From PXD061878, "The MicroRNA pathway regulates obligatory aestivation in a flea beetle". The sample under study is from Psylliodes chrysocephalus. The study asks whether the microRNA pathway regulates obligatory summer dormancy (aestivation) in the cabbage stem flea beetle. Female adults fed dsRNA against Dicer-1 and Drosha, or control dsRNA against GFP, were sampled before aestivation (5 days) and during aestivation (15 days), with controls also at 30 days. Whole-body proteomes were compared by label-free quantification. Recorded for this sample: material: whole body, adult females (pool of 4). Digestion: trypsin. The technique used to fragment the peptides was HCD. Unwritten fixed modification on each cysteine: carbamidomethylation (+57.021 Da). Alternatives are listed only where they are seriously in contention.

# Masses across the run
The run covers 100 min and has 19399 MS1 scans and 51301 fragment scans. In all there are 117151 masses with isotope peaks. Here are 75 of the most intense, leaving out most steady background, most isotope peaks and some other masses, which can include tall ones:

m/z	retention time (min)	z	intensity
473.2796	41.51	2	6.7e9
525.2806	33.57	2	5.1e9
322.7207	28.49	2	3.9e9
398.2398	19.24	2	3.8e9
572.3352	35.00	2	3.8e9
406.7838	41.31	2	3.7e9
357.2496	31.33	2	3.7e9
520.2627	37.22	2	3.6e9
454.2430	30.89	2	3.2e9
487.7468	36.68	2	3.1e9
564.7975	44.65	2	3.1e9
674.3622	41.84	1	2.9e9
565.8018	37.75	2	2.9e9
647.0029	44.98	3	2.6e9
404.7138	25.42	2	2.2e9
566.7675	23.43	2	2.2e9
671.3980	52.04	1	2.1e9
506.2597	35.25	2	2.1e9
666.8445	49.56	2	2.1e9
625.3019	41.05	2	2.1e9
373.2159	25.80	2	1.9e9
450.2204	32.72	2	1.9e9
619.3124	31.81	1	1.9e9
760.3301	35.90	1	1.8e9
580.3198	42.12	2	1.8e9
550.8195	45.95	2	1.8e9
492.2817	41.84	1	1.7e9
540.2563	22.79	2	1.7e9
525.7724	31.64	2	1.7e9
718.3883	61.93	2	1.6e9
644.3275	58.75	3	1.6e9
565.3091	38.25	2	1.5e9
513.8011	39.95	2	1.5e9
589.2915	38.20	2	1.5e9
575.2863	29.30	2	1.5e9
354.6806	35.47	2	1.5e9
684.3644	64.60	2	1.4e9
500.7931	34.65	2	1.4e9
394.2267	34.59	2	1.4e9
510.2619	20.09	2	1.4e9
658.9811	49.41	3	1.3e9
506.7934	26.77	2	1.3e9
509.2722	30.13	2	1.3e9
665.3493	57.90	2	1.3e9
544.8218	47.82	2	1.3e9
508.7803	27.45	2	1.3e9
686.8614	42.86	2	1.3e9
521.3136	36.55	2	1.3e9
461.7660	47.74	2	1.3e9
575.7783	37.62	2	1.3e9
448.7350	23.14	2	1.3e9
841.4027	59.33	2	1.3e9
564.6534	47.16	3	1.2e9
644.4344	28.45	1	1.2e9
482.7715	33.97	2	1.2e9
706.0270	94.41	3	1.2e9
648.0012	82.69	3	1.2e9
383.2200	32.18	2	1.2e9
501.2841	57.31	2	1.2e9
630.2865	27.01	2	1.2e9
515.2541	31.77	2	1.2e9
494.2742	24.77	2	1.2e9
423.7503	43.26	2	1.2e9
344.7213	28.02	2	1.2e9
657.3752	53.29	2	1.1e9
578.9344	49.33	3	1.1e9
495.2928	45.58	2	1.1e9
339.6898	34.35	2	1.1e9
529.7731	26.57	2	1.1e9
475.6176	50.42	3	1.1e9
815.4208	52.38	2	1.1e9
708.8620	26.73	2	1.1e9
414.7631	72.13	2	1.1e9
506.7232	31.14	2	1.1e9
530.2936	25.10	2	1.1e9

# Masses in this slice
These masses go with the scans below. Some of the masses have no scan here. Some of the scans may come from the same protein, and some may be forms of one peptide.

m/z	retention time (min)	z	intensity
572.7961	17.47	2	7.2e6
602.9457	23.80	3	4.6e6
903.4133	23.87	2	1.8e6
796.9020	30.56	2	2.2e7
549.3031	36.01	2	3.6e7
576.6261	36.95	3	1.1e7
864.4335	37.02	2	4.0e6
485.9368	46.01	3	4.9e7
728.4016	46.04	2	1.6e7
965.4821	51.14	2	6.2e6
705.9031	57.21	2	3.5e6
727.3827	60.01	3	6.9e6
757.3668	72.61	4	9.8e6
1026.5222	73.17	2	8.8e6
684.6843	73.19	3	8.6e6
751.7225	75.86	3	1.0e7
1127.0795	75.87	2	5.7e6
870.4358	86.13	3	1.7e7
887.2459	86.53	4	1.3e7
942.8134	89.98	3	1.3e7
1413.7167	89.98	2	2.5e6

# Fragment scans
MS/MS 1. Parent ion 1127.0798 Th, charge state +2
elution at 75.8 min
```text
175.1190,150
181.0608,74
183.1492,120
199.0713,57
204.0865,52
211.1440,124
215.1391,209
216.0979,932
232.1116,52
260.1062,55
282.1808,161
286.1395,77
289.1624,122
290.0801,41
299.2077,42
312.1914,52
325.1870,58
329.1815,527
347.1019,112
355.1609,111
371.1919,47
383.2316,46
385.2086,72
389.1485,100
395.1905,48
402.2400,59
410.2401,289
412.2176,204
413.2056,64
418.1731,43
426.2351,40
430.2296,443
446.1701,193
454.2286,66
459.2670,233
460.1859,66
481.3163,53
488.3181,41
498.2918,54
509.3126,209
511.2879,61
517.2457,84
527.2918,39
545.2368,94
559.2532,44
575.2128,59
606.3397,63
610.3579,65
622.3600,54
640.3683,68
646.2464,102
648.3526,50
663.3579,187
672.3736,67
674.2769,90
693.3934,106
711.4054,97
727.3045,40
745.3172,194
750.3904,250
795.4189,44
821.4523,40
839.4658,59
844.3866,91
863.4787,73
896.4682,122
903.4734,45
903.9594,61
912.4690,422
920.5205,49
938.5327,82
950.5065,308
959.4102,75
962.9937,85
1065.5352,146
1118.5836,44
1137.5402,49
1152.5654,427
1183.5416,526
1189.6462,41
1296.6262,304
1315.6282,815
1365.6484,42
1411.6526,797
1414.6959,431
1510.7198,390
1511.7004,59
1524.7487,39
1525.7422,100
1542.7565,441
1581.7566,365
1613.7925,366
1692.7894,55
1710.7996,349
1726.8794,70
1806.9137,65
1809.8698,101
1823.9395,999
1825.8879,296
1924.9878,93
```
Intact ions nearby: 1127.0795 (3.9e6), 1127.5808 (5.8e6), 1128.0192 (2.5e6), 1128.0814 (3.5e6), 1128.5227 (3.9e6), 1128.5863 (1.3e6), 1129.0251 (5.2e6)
Peak identities:
175.1190 y1 +R
289.1624 y2 +N
459.2670 y4 +GI
606.3397 y5 +F
663.3579 y6 +G
750.3904 y7 +S
863.4787 y8 +L
950.5065 y9 +S
1065.5352 y10 +D
1152.5654 y11 +S
1315.6282 y12 +Y
1414.6959 y13 +V
1542.7565 y14 +Q
1613.7925 y15 +A
1726.8794 y16 +L
1823.9395 y17 +P
912.4690 y17^2+
1924.9878 y18 +T
962.9937 y18^2+
216.0979 b2 +SQ
329.1815 b3 +L
430.2296 b4 +T
640.3683 b6 +PL
711.4054 b7 +A
839.4658 b8 +Q
938.5327 b9 +V
1524.7487 y14-18
1525.7422 y14-17
1806.9137 y17-17
903.9594 y17-17^2+
199.0713 b2-17
412.2176 b4-18
413.2056 b4-17
622.3600 b6-18
693.3934 b7-18
821.4523 b8-18
920.5205 b9-18
183.1492 internal-PL-28
211.1440 internal-PL
215.1391 internal-LT
282.1808 internal-PLA
312.1914 internal-LTP
383.2316 internal-TPLA
410.2401 internal-PLAQ
509.3126 internal-PLAQV
672.3736 internal-PLAQVY
Interpretation: SQLTPLAQVYSDSLSGFGINR (very strong)

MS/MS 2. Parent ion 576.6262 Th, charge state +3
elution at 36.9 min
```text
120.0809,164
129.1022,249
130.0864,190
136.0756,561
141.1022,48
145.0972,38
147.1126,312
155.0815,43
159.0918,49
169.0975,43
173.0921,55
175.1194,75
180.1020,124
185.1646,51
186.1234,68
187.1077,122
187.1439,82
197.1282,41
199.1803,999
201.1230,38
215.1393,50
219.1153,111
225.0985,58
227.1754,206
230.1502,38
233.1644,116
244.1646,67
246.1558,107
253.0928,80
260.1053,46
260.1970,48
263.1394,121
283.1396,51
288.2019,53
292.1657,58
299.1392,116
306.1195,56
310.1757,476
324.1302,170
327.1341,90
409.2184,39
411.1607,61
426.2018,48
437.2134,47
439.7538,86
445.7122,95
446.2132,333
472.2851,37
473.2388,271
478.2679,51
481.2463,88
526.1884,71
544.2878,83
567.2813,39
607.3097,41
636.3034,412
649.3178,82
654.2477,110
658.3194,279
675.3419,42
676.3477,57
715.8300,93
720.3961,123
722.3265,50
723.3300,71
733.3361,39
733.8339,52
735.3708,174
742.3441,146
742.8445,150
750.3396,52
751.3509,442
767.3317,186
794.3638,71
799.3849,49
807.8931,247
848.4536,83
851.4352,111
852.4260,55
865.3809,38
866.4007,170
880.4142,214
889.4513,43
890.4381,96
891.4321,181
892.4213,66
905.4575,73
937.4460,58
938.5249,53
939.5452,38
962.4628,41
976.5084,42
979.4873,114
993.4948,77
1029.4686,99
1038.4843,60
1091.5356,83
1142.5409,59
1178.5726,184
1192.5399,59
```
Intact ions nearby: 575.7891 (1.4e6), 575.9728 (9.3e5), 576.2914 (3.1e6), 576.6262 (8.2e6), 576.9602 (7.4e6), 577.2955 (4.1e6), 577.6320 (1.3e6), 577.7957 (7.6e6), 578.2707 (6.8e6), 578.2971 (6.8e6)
Peak identities:
147.1126 y1 +K
310.1757 y2 +Y
473.2388 y3 +Y
636.3034 y4 +Y
735.3708 y5 +V
848.4536 y6 +L
976.5084 y7 +Q
1091.5356 y8 +D
1178.5726 y9 +S
658.3194 y10^2+ +H
715.8300 y11^2+ +D
751.3509 y12^2+ +A
807.8931 y13^2+ +I
227.1754 b2 +II
880.4142 b8
993.4948 b9 +L
129.1022 y1-18
130.0864 y1-17
292.1657 y2-18
649.3178 y10-18^2+
742.3441 y12-18^2+
742.8445 y12-17^2+
799.3849 y13-17^2+
199.1803 a2
225.0985 internal-HS
253.0928 internal-DH
263.1394 internal-VY
299.1392 internal-YY-28
324.1302 internal-ADH
327.1341 internal-YY
411.1607 internal-ADHS
426.2018 internal-VYY
437.2134 internal-IADH
136.0756 imm Y
Interpretation: IIADHSDQLVYYYK (very strong)

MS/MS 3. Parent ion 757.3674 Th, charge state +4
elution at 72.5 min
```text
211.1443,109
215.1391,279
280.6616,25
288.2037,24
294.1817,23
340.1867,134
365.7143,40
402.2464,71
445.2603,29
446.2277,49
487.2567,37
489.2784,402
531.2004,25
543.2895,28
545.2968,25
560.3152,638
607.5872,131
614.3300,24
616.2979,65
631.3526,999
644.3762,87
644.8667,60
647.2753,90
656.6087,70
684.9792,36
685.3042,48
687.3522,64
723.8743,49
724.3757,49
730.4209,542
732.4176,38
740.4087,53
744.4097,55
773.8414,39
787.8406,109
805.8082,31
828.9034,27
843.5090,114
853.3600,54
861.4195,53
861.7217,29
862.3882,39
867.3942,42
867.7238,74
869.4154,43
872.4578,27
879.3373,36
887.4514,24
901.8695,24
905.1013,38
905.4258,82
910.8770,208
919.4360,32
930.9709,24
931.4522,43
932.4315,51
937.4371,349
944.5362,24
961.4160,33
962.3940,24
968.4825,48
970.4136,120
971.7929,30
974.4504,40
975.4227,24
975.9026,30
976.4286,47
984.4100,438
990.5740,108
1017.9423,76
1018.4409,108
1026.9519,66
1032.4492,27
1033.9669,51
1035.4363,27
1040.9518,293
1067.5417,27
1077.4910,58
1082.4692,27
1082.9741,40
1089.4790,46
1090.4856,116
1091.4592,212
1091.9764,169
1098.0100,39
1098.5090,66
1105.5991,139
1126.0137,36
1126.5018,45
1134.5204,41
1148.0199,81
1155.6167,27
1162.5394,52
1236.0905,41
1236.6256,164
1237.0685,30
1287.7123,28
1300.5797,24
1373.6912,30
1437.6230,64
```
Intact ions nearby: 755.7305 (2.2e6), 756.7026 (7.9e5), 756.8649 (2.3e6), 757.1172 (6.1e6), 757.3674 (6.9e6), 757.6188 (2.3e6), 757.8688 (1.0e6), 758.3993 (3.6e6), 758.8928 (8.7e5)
Peak identities: -
Interpretation: no confident match

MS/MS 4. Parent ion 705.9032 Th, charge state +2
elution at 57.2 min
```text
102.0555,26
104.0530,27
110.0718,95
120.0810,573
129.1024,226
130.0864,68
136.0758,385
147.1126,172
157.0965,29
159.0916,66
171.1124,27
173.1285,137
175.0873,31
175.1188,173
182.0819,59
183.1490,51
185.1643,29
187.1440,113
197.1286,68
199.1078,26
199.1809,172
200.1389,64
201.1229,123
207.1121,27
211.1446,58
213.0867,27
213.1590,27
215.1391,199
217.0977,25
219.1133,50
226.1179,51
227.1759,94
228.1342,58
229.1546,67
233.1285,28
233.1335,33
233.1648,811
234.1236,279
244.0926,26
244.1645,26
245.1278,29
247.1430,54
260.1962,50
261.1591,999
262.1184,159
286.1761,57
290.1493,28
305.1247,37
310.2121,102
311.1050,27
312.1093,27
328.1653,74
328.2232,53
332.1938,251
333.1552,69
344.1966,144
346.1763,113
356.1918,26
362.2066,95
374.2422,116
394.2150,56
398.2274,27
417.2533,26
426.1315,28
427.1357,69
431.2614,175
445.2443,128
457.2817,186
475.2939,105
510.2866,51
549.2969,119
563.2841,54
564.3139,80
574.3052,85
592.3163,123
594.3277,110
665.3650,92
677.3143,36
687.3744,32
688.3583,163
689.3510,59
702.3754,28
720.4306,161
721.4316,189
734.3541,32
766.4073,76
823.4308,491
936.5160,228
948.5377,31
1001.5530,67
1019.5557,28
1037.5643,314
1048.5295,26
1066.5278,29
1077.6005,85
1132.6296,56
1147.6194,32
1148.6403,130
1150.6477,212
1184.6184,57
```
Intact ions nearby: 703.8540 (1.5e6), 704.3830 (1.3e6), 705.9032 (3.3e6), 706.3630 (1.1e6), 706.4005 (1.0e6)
Peak identities:
147.1126 y1 +K
332.1938 y3 +AN
431.2614 y4 +V
594.3277 y5 +Y
665.3650 y6 +A
766.4073 y7 +T
823.4308 y8 +G
936.5160 y9 +L
1037.5643 y10 +T
261.1591 b2 +IF
374.2422 b3 +L
475.2939 b4 +T
1150.6477 b11
129.1024 y1-18
130.0864 y1-17
1019.5557 y10-18
510.2866 y10-18^2+
457.2817 b4-18
1132.6296 b11-18
233.1648 a2
171.1124 internal-LG
187.1440 internal-LT-28
197.1286 internal-LT-18
215.1391 internal-LT
310.2121 internal-LTL-18
328.2232 internal-LTL
344.1966 internal-FLT-18
362.2066 internal-FLT
120.0810 imm F
136.0758 imm Y
Interpretation: IFLTLGTAYVANK (very strong)

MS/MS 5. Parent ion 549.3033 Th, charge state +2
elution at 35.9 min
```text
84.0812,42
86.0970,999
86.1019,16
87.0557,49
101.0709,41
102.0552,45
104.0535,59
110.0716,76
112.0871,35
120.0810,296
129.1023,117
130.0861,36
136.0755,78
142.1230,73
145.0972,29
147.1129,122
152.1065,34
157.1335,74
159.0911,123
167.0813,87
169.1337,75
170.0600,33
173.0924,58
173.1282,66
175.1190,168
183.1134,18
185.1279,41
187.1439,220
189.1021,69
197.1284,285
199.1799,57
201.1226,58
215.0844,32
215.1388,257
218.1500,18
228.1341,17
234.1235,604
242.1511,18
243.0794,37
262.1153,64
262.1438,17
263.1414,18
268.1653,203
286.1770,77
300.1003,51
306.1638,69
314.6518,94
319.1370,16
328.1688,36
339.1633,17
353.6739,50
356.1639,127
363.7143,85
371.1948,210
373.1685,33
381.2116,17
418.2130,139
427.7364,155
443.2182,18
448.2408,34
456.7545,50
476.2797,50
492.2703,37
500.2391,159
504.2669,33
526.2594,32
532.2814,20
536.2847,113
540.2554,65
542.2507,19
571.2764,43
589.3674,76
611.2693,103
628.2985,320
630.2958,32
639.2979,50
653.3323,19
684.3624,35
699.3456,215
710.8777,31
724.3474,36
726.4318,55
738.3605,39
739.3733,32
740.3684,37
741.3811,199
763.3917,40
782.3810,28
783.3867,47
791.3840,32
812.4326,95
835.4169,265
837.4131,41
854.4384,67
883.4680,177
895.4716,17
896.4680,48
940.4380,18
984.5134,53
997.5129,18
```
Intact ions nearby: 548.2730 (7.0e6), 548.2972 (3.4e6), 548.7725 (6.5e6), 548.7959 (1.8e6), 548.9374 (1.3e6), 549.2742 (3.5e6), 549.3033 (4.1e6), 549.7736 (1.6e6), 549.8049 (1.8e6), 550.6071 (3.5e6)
Peak identities:
147.1129 y1 +K
218.1500 y2 +A
536.2847 y5 +GNF
699.3456 y6 +Y
812.4326 y7 +L
883.4680 y8 +A
984.5134 y9 +T
215.1388 b2 +LT
286.1770 b3 +A
129.1023 y1-18
130.0861 y1-17
201.1226 y2-17
197.1284 b2-18
268.1653 b3-18
187.1439 a2
84.0812 imm K-17
86.0970 imm L/I
87.0557 imm N
120.0810 imm F
136.0755 imm Y
Interpretation: LTALYGNFAK (very strong)

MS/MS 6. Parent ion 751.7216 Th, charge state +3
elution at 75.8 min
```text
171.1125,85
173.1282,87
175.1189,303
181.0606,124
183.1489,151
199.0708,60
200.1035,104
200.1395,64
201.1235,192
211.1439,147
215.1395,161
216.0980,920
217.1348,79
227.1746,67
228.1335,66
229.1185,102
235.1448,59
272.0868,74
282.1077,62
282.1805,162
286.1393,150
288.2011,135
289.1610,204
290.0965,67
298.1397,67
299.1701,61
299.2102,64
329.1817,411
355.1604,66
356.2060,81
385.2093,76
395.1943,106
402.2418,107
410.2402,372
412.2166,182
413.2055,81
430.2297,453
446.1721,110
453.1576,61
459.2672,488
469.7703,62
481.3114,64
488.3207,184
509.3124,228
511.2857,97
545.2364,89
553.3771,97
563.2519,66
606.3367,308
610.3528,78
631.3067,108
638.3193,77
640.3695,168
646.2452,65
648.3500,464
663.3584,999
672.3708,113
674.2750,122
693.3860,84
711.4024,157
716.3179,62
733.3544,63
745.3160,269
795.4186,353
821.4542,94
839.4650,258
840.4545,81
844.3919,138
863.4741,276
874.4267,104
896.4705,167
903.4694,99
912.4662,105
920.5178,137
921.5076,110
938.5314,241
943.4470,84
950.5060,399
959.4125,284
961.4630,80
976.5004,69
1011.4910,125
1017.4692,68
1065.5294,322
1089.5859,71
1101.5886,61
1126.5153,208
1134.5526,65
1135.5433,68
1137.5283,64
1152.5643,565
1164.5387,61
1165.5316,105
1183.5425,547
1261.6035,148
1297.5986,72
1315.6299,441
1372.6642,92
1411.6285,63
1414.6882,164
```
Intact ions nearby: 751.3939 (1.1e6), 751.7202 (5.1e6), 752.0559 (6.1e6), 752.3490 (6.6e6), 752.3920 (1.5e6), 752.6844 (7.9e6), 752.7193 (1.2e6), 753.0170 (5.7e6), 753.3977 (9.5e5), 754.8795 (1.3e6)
The same neutral mass as scan 1, in a different charge state and at about the same time. Shared peaks include that scan's y6, y8, y9, y10, y11, y12, y13 and y17^2+.
Peak identities:
175.1189 y1 +R
289.1610 y2 +N
402.2418 y3 +I
459.2672 y4 +G
606.3367 y5 +F
663.3584 y6 +G
863.4741 y8 +LS
950.5060 y9 +S
1065.5294 y10 +D
1152.5643 y11 +S
1315.6299 y12 +Y
1414.6882 y13 +V
912.4662 y17^2+
216.0980 b2 +SQ
329.1817 b3 +L
430.2297 b4 +T
640.3695 b6 +PL
711.4024 b7 +A
839.4650 b8 +Q
938.5314 b9 +V
1101.5886 b10 +Y
733.3544 y7-17
1134.5526 y11-18
1135.5433 y11-17
903.4694 y17-18^2+
199.0708 b2-17
412.2166 b4-18
413.2055 b4-17
693.3860 b7-18
821.4542 b8-18
920.5178 b9-18
921.5076 b9-17
1372.6642 b13-18
171.1125 internal-GI
173.1282 internal-SL-28
183.1489 internal-PL-28
200.1035 internal-AQ
200.1395 internal-QV-28
201.1235 internal-SL
211.1439 internal-PL
215.1395 internal-LT
228.1335 internal-QV
272.0868 internal-SDS-18
282.1805 internal-PLA
290.0965 internal-SDS
299.1701 internal-AQV
410.2402 internal-PLAQ
672.3708 internal-PLAQVY
Interpretation: SQLTPLAQVYSDSLSGFGINR (very strong)

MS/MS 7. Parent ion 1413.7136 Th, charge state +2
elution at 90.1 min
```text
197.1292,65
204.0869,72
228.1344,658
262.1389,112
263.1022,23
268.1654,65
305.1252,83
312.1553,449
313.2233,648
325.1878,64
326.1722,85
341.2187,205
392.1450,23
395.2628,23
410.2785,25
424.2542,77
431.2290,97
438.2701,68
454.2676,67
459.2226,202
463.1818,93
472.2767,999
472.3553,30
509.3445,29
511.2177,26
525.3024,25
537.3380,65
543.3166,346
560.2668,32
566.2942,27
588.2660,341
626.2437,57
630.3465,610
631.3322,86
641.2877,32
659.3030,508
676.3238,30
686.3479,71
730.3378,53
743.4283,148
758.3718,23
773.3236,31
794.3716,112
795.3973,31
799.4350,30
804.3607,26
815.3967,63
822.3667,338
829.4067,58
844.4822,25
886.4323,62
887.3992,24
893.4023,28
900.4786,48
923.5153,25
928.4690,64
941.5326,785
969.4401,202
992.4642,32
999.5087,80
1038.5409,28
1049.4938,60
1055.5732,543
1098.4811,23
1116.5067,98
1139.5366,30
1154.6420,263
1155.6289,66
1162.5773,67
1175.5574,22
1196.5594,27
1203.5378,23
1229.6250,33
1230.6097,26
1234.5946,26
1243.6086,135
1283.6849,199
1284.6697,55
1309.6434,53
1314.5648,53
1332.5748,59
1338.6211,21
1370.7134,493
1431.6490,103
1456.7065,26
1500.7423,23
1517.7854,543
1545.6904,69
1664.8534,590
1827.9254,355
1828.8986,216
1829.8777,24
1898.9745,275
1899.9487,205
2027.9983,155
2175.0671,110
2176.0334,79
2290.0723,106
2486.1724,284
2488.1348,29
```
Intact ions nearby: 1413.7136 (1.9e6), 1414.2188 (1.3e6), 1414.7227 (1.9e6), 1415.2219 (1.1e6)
Peak identities:
262.1389 y2 +DK
472.2767 y4 +PL
543.3166 y5 +A
630.3465 y6 +S
743.4283 y7 +L
844.4822 y8 +T
941.5326 y9 +P
1055.5732 y10 +N
1154.6420 y11 +V
1283.6849 y12 +E
1370.7134 y13 +S
1517.7854 y14 +F
1664.8534 y15 +F
1827.9254 y16 +Y
1898.9745 y17 +A
2027.9983 y18 +E
2175.0671 y19 +F
2290.0723 y20 +D
1243.6086 y22^2+ +PV
228.1344 b3 +AVG
341.2187 b4 +I
438.2701 b5 +P
537.3380 b6 +V
799.4350 b8 +DF
928.4690 b9 +E
999.5087 b10 +A
1162.5773 b11 +Y
1309.6434 b12 +F
1456.7065 b13 +F
454.2676 y4-18
525.3024 y5-18
923.5153 y9-18
1038.5409 y10-17
1500.7423 y14-17
1234.5946 y22-18^2+
313.2233 a4
410.2785 a5
509.3445 a6
900.4786 a9
197.1292 internal-PV
263.1022 internal-DF
268.1654 internal-GIP
312.1553 internal-PVD
326.1722 internal-PLD
392.1450 internal-DFE
459.2226 internal-PVDF
463.1818 internal-DFEA
511.2177 internal-FEAY
588.2660 internal-PVDFE
659.3030 internal-PVDFEA
Interpretation: AVGIPVDFEAYFFSEVNPTLSAPLDK (very strong)

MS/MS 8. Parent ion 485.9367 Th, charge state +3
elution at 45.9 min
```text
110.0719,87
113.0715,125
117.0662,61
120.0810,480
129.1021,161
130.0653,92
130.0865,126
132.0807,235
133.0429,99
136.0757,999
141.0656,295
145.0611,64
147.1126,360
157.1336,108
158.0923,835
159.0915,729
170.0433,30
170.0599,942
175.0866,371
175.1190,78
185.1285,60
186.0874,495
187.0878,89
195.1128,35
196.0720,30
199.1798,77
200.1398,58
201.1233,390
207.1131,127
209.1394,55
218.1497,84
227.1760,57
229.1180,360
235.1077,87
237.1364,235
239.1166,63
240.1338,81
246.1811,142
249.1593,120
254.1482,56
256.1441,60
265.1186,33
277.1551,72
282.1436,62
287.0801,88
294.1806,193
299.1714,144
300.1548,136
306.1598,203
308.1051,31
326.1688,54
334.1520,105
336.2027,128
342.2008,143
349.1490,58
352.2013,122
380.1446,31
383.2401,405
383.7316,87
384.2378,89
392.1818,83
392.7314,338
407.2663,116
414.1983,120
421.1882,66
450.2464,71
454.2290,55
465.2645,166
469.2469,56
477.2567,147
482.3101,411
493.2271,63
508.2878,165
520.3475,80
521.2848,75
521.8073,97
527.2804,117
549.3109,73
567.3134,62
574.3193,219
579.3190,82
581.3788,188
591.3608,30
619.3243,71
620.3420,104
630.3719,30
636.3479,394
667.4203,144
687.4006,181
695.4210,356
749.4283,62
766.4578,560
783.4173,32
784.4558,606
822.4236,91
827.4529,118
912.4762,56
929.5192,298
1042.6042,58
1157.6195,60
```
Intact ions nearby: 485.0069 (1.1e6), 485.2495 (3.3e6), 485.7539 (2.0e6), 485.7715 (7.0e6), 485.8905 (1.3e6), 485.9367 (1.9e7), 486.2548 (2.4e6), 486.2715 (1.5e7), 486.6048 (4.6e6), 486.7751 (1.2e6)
Peak identities:
147.1126 y1 +K
246.1811 y2 +V
383.2401 y3 +H
482.3101 y4 +V
581.3788 y5 +V
695.4210 y6 +N
766.4578 y7 +A
383.7316 y7^2+
929.5192 y8 +Y
465.2645 y8^2+
1042.6042 y9 +L
521.8073 y9^2+
579.3190 y10^2+ +D
186.0874 b2 +NA
299.1714 b3 +L
414.1983 b4 +D
527.2804 b5 +L
129.1021 y1-18
130.0865 y1-17
749.4283 y7-17
282.1436 b3-17
158.0923 a2
300.1548 internal-ALD
336.2027 internal-VVH
342.2008 internal-LDL
349.1490 internal-YAN
392.1818 internal-DLY
450.2464 internal-NVVH
110.0719 imm H
136.0757 imm Y
Interpretation: NALDLYANVVHVK (very strong)

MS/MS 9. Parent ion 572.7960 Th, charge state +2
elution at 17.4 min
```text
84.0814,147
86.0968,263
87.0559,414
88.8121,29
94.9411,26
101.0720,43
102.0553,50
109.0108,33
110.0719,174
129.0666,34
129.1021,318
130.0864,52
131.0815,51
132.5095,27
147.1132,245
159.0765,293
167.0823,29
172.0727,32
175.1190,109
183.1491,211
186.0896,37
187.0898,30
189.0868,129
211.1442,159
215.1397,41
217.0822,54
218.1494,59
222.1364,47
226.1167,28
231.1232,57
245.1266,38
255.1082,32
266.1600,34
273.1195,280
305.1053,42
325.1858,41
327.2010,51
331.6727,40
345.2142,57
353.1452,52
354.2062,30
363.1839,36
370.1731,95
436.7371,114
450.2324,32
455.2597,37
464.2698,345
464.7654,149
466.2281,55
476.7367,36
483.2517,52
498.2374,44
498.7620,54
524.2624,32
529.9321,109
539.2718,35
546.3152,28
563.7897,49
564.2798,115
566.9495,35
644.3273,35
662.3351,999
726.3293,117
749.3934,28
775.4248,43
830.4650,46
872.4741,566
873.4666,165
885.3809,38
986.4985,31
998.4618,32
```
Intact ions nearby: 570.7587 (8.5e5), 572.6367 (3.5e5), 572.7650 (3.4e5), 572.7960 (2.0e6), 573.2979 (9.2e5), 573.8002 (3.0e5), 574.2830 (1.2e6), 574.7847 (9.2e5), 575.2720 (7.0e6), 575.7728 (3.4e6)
Peak identities:
147.1132 y1 +K
363.1839 y3 +SE
662.3351 y6 +PTT
331.6727 y6^2+
775.4248 y7 +I
872.4741 y8 +P
436.7371 y8^2+
986.4985 y9 +N
159.0765 b2 +TG
273.1195 b3 +N
370.1731 b4 +P
483.2517 b5 +I
998.4618 b10
129.1021 y1-18
130.0864 y1-17
644.3273 y6-18
255.1082 b3-18
353.1452 b4-17
466.2281 b5-17
131.0815 a2
245.1266 a3
455.2597 a5
563.7897 parent-18^2+
564.2798 parent-17^2+
172.0727 internal-GN
183.1491 internal-PI-28
189.0868 internal-TS
211.1442 internal-PI
217.0822 internal-SE
325.1858 internal-NPI
84.0814 imm K-17
86.0968 imm L/I
87.0559 imm N
102.0553 imm E
Interpretation: TGNPIPTTSEK (very strong)

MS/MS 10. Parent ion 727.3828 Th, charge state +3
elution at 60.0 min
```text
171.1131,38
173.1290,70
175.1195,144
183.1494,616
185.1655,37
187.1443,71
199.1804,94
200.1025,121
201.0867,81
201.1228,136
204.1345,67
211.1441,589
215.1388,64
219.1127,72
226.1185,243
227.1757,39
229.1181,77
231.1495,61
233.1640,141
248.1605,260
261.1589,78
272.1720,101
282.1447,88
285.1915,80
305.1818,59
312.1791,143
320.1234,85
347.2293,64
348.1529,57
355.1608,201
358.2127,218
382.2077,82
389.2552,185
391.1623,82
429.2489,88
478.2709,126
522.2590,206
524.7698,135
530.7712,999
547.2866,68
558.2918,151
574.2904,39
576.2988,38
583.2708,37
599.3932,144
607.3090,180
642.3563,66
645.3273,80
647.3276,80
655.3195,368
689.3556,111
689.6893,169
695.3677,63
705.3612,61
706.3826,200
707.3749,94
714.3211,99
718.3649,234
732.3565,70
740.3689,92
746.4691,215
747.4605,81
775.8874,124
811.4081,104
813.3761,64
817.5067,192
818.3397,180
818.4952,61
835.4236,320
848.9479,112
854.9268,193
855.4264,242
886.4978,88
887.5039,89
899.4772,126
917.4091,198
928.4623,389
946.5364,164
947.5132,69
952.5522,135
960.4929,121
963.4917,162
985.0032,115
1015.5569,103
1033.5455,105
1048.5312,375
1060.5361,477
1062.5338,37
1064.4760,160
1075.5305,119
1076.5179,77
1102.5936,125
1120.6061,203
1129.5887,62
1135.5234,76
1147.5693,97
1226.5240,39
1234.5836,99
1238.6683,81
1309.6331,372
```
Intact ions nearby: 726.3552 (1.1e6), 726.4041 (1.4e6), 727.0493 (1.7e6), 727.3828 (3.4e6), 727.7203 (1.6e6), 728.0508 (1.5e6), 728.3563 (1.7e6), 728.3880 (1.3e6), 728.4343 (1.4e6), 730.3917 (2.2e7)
Peak identities:
248.1605 y2 +TK
347.2293 y3 +V
478.2709 y4 +M
607.3090 y5 +E
706.3826 y6 +V
835.4236 y7 +E
963.4917 y8 +Q
1060.5361 y9 +P
530.7712 y9^2+
1147.5693 y10 +S
574.2904 y10^2+
389.2552 b3 +KLF
599.3932 b5 +PL
946.5364 b8 +FAE
1120.6061 b10 +SS
689.3556 y6-17
522.2590 y9-17^2+
1015.5569 b9-18
1102.5936 b10-18
355.1608 internal-PQE
358.2127 internal-LFP
429.2489 internal-PLFA
558.2918 internal-PLFAE
583.2708 internal-PQEVE
645.3273 internal-PLFAES
Interpretation: KLFPLFAESSPQEVEMVTK (very strong)

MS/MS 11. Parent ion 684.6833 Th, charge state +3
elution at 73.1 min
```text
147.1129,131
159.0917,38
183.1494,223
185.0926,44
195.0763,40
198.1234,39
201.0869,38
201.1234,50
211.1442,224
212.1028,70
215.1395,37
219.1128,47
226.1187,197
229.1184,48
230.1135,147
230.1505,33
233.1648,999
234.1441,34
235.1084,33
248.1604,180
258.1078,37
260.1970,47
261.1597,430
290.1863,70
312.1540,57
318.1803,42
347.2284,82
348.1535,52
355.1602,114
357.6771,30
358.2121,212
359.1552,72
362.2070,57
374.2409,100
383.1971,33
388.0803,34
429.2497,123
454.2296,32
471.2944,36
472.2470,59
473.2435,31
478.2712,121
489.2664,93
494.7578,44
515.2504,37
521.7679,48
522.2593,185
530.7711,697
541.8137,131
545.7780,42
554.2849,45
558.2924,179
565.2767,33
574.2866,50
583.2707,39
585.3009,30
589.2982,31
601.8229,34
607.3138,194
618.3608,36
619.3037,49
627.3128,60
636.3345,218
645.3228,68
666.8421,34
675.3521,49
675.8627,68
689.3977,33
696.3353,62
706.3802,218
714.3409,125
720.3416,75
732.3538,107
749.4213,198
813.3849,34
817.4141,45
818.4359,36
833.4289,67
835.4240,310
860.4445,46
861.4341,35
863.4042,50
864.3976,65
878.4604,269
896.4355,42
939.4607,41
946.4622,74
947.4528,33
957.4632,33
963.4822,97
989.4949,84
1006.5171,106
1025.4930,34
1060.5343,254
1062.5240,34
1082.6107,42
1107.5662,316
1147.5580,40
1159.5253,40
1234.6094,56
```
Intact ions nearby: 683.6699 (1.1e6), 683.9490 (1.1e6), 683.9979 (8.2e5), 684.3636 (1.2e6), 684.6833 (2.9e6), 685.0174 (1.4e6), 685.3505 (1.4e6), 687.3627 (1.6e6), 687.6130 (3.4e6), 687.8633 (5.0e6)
Relative to scan 10, this peptide measures about 128.10 Da lighter. Shared peaks include scan 10's y5, y6, y7, y8, y9, y9^2+, y10 and y10^2+. Moved by the same mass: that scan's b3 to 261.1597 (b2 here), b5 to 471.2944 (b4 here).
Peak identities:
147.1129 y1 +K
248.1604 y2 +T
347.2284 y3 +V
478.2712 y4 +M
607.3138 y5 +E
706.3802 y6 +V
835.4240 y7 +E
963.4822 y8 +Q
1060.5343 y9 +P
530.7711 y9^2+
1147.5580 y10 +S
574.2866 y10^2+
1234.6094 y11 +S
261.1597 b2 +LF
358.2121 b3 +P
471.2944 b4 +L
618.3608 b5 +F
689.3977 b6 +A
230.1505 y2-18
589.2982 y5-18
817.4141 y7-18
946.4622 y8-17
473.2435 y8-18^2+
521.7679 y9-18^2+
522.2593 y9-17^2+
565.2767 y10-18^2+
233.1648 a2
183.1494 internal-PL-28
185.0926 internal-SP
198.1234 internal-PQ-28
201.0869 internal-AE
201.1234 internal-VT
211.1442 internal-PL
219.1128 internal-FA
226.1187 internal-PQ
229.1184 internal-EV
230.1135 internal-QE-28
258.1078 internal-QE
348.1535 internal-FAE
355.1602 internal-PQE
429.2497 internal-PLFA
454.2296 internal-PQEV
558.2924 internal-PLFAE
583.2707 internal-PQEVE
645.3228 internal-PLFAES
Interpretation: LFPLFAESSPQEVEMVTK (very strong)

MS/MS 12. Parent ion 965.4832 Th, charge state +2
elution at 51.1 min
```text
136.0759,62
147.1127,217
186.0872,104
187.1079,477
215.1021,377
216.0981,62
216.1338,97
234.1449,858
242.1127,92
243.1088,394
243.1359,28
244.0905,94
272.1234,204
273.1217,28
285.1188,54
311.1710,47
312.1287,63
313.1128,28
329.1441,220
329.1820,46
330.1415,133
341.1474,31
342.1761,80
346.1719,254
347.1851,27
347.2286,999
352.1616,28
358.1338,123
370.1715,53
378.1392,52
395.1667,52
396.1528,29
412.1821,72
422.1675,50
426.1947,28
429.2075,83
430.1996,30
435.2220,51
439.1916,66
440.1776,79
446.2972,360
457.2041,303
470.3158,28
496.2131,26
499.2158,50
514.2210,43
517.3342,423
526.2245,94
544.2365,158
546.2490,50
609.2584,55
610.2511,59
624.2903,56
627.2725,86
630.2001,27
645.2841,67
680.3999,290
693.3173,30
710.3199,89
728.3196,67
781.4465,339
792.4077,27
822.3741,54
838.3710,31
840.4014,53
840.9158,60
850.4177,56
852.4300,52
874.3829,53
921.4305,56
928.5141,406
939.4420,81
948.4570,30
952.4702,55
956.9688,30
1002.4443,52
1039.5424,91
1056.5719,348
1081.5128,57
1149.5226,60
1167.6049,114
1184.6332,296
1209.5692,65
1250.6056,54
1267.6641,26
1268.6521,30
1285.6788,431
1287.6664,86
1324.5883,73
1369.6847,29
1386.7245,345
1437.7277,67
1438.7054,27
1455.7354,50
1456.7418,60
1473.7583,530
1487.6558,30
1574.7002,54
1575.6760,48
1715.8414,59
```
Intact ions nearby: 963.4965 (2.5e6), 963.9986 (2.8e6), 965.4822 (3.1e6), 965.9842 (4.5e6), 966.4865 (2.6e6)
Peak identities:
147.1127 y1 +K
234.1449 y2 +S
347.2286 y3 +I
446.2972 y4 +V
517.3342 y5 +A
680.3999 y6 +Y
781.4465 y7 +T
928.5141 y8 +F
1056.5719 y9 +Q
1184.6332 y10 +Q
1285.6788 y11 +T
1386.7245 y12 +T
1473.7583 y13 +S
215.1021 b2 +DV
272.1234 b3 +G
329.1441 b4 +G
457.2041 b5 +Q
544.2365 b6 +S
645.2841 b7 +T
874.3829 b9 +TQ
1002.4443 b10 +Q
1149.5226 b11 +F
216.1338 y2-18
1039.5424 y9-17
1167.6049 y10-17
1267.6641 y11-18
1268.6521 y11-17
1455.7354 y13-18
1456.7418 y13-17
792.4077 y14-18^2+
439.1916 b5-18
440.1776 b5-17
526.2245 b6-18
627.2725 b7-18
728.3196 b8-18
187.1079 a2
429.2075 a5
956.9688 parent-17^2+
186.0872 internal-GQ
216.0981 internal-QS
243.1088 internal-GGQ
273.1217 internal-GQS
330.1415 internal-GGQS
342.1761 internal-VGGQ
435.2220 internal-TYAV
136.0759 imm Y
Interpretation: DVGGQSTTQQFTYAVISK (very strong)

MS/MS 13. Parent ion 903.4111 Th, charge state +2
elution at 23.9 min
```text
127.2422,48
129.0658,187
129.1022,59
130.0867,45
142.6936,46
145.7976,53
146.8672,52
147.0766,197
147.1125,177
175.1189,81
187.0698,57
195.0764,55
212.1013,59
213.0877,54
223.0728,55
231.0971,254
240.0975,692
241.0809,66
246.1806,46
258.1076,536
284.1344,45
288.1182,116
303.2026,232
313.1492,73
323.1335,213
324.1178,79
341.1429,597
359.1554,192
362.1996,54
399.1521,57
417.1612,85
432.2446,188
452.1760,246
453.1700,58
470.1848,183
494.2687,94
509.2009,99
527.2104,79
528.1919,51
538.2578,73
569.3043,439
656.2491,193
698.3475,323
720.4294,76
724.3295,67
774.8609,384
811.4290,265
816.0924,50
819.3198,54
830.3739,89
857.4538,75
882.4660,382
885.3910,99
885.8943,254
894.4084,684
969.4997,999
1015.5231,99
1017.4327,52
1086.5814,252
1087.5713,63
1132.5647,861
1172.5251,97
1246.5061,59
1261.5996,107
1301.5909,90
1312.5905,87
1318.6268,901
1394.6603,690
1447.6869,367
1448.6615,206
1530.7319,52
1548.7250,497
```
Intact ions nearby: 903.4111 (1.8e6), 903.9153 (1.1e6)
Peak identities:
147.1125 y1 +K
246.1806 y2 +V
303.2026 y3 +G
432.2446 y4 +E
569.3043 y5 +H
698.3475 y6 +E
811.4290 y7 +L
882.4660 y8 +A
969.4997 y9 +S
1132.5647 y10 +Y
1261.5996 y11 +E
1318.6268 y12 +G
1548.7250 y14 +TE
774.8609 y14^2+
258.1076 b2 +EQ
359.1554 b3 +T
129.1022 y1-18
130.0867 y1-17
1301.5909 y12-17
240.0975 b2-18
241.0809 b2-17
341.1429 b3-18
470.1848 b4-18
527.2104 b5-18
528.1919 b5-17
656.2491 b6-18
819.3198 b7-18
894.4084 parent-18^2+
187.0698 internal-EG
213.0877 internal-TE-18
231.0971 internal-TE
288.1182 internal-TEG
417.1612 internal-TEGE
453.1700 internal-EHEG
Interpretation: EQTEGEYSALEHEGVK (very strong)

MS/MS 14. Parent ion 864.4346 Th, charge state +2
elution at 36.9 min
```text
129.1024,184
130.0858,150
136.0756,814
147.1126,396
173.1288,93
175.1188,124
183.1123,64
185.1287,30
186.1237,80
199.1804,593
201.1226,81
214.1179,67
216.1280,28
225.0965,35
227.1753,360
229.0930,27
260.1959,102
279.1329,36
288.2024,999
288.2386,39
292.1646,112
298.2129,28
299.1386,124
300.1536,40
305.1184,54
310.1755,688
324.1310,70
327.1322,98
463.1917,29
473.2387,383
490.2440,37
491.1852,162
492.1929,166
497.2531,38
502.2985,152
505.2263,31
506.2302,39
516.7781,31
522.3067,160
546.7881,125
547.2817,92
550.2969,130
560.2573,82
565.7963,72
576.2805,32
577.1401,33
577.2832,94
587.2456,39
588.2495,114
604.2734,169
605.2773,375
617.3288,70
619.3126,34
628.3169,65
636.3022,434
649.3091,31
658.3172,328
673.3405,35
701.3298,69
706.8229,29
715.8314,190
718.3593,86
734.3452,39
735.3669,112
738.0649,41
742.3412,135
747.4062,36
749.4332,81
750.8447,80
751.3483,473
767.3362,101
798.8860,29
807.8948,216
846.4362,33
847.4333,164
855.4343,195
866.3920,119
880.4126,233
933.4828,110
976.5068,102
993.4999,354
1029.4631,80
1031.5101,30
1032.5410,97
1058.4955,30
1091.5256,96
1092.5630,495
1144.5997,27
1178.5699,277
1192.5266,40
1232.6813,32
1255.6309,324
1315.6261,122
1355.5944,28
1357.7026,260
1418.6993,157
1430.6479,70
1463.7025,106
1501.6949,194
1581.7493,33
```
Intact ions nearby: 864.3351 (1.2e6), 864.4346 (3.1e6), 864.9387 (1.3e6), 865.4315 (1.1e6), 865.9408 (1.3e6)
Same neutral mass as scan 2, at another charge and at about the same time. Recurring here: that scan's y5, y7, y8, y9, y10^2+, y11^2+, y12^2+ and y13^2+.
Peak identities:
147.1126 y1 +K
310.1755 y2 +Y
473.2387 y3 +Y
636.3022 y4 +Y
735.3669 y5 +V
976.5068 y7 +QL
1091.5256 y8 +D
1178.5699 y9 +S
1315.6261 y10 +H
658.3172 y10^2+
1430.6479 y11 +D
715.8314 y11^2+
1501.6949 y12 +A
751.3483 y12^2+
807.8948 y13^2+ +I
227.1753 b2 +II
298.2129 b3 +A
550.2969 b5 +DH
880.4126 b8 +SDQ
993.4999 b9 +L
497.2531 b9^2+
1092.5630 b10 +V
546.7881 b10^2+
1255.6309 b11 +Y
628.3169 b11^2+
1418.6993 b12 +Y
1581.7493 b13 +Y
129.1024 y1-18
130.0858 y1-17
292.1646 y2-18
649.3091 y10-18^2+
706.8229 y11-18^2+
742.3412 y12-18^2+
798.8860 y13-18^2+
619.3126 b6-18
734.3452 b7-18
701.3298 b12-17^2+
199.1804 a2
855.4343 parent-18^2+
185.1287 internal-IA
225.0965 internal-HS
299.1386 internal-YY-28
300.1536 internal-IAD
324.1310 internal-ADH
327.1322 internal-YY
136.0756 imm Y
Interpretation: IIADHSDQLVYYYK (very strong)

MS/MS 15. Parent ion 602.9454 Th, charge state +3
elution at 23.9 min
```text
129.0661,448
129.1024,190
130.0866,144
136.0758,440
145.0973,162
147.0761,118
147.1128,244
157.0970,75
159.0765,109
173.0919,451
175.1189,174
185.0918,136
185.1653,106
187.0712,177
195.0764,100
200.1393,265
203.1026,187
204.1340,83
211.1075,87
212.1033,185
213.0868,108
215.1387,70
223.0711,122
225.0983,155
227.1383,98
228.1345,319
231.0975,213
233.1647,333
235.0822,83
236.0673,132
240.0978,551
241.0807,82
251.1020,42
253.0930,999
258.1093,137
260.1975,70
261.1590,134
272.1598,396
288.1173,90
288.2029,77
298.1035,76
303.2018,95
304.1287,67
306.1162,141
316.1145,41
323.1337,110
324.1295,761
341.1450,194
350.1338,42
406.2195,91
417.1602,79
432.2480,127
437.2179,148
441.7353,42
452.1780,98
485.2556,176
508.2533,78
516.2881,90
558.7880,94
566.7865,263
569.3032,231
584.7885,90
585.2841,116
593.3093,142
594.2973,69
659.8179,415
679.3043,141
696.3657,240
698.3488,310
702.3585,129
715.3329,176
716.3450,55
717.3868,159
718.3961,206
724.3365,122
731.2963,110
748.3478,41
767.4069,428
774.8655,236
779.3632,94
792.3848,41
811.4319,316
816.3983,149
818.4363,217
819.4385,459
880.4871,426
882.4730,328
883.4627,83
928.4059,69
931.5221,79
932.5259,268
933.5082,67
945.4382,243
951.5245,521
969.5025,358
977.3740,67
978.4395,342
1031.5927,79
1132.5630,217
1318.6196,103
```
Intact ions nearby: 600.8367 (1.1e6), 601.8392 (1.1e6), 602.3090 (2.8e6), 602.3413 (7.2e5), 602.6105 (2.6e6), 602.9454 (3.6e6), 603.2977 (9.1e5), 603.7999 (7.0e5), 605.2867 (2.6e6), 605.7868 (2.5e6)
Peak identities:
147.1128 y1 +K
303.2018 y3 +GV
432.2480 y4 +E
569.3032 y5 +H
698.3488 y6 +E
811.4319 y7 +L
406.2195 y7^2+
882.4730 y8 +A
441.7353 y8^2+
969.5025 y9 +S
485.2556 y9^2+
1132.5630 y10 +Y
566.7865 y10^2+
1318.6196 y12 +GE
659.8179 y12^2+
724.3365 y13^2+ +E
774.8655 y14^2+ +T
258.1093 b2 +EQ
129.1024 y1-18
130.0866 y1-17
715.3329 y13-18^2+
240.0978 b2-18
241.0807 b2-17
341.1450 b3-18
977.3740 b9-18
272.1598 internal-SAL
288.1173 internal-TEG
298.1035 internal-EGE-18
316.1145 internal-EGE
324.1295 internal-HEG
350.1338 internal-GEY
417.1602 internal-TEGE
136.0758 imm Y
Interpretation: EQTEGEYSALEHEGVK isolated at M+1 (very strong)

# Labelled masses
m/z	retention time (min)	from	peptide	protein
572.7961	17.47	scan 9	TGNPIPTTSEK	Carboxylic ester hydrolase (A0A9P0CPX3)
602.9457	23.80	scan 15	EQTEGEYSALEHEGVK isolated at M+1	Isopropylmalate dehydrogenase-like domain-containing protein (A0A9P0CSI2)
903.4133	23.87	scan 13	EQTEGEYSALEHEGVK	Isopropylmalate dehydrogenase-like domain-containing protein (A0A9P0CSI2)
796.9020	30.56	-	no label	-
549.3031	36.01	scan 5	LTALYGNFAK	Carboxylic ester hydrolase (A0A9P0CPX3)
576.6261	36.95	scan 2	IIADHSDQLVYYYK	Carboxylic ester hydrolase (A0A9P0CPX3)
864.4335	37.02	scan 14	IIADHSDQLVYYYK	Carboxylic ester hydrolase (A0A9P0CPX3)
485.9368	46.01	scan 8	NALDLYANVVHVK	Isopropylmalate dehydrogenase-like domain-containing protein (A0A9P0CSI2)
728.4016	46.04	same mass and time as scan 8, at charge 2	NALDLYANVVHVK	Isopropylmalate dehydrogenase-like domain-containing protein (A0A9P0CSI2)
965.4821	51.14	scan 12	DVGGQSTTQQFTYAVISK	Isopropylmalate dehydrogenase-like domain-containing protein (A0A9P0CSI2)
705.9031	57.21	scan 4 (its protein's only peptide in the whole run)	IFLTLGTAYVANK	Uncharacterized protein (A0A9P0GAS9) (rests on one peptide)
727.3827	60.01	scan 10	KLFPLFAESSPQEVEMVTK	Carboxylic ester hydrolase (A0A9P0CPX3)
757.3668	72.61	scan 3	no label	-
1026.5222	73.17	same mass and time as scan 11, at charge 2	LFPLFAESSPQEVEMVTK	Carboxylic ester hydrolase (A0A9P0CPX3)
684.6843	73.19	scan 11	LFPLFAESSPQEVEMVTK	Carboxylic ester hydrolase (A0A9P0CPX3)
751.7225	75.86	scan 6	SQLTPLAQVYSDSLSGFGINR	Carboxylic ester hydrolase (A0A9P0CPX3)
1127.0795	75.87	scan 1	SQLTPLAQVYSDSLSGFGINR	Carboxylic ester hydrolase (A0A9P0CPX3)
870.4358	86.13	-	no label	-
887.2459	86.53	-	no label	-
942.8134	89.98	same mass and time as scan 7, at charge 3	AVGIPVDFEAYFFSEVNPTLSAPLDK	Isopropylmalate dehydrogenase-like domain-containing protein (A0A9P0CSI2)
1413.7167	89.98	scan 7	AVGIPVDFEAYFFSEVNPTLSAPLDK	Isopropylmalate dehydrogenase-like domain-containing protein (A0A9P0CSI2)

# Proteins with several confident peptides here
- Scans 1, 2, 5, 6, 9, 10, 11 and 14: 6 peptides of Carboxylic ester hydrolase (PSYICH_LOCUS3171, A0A9P0CPX3). These scans cover residues 398-418, 422-435 and 472-511 of its 564 residues.
- Scans 7, 8, 12, 13 and 15: 4 peptides of Isopropylmalate dehydrogenase-like domain-containing protein (PSYICH_LOCUS6603, A0A9P0CSI2). These scans cover residues 320-345, 381-393, 412-427 and 586-603 of its 609 residues.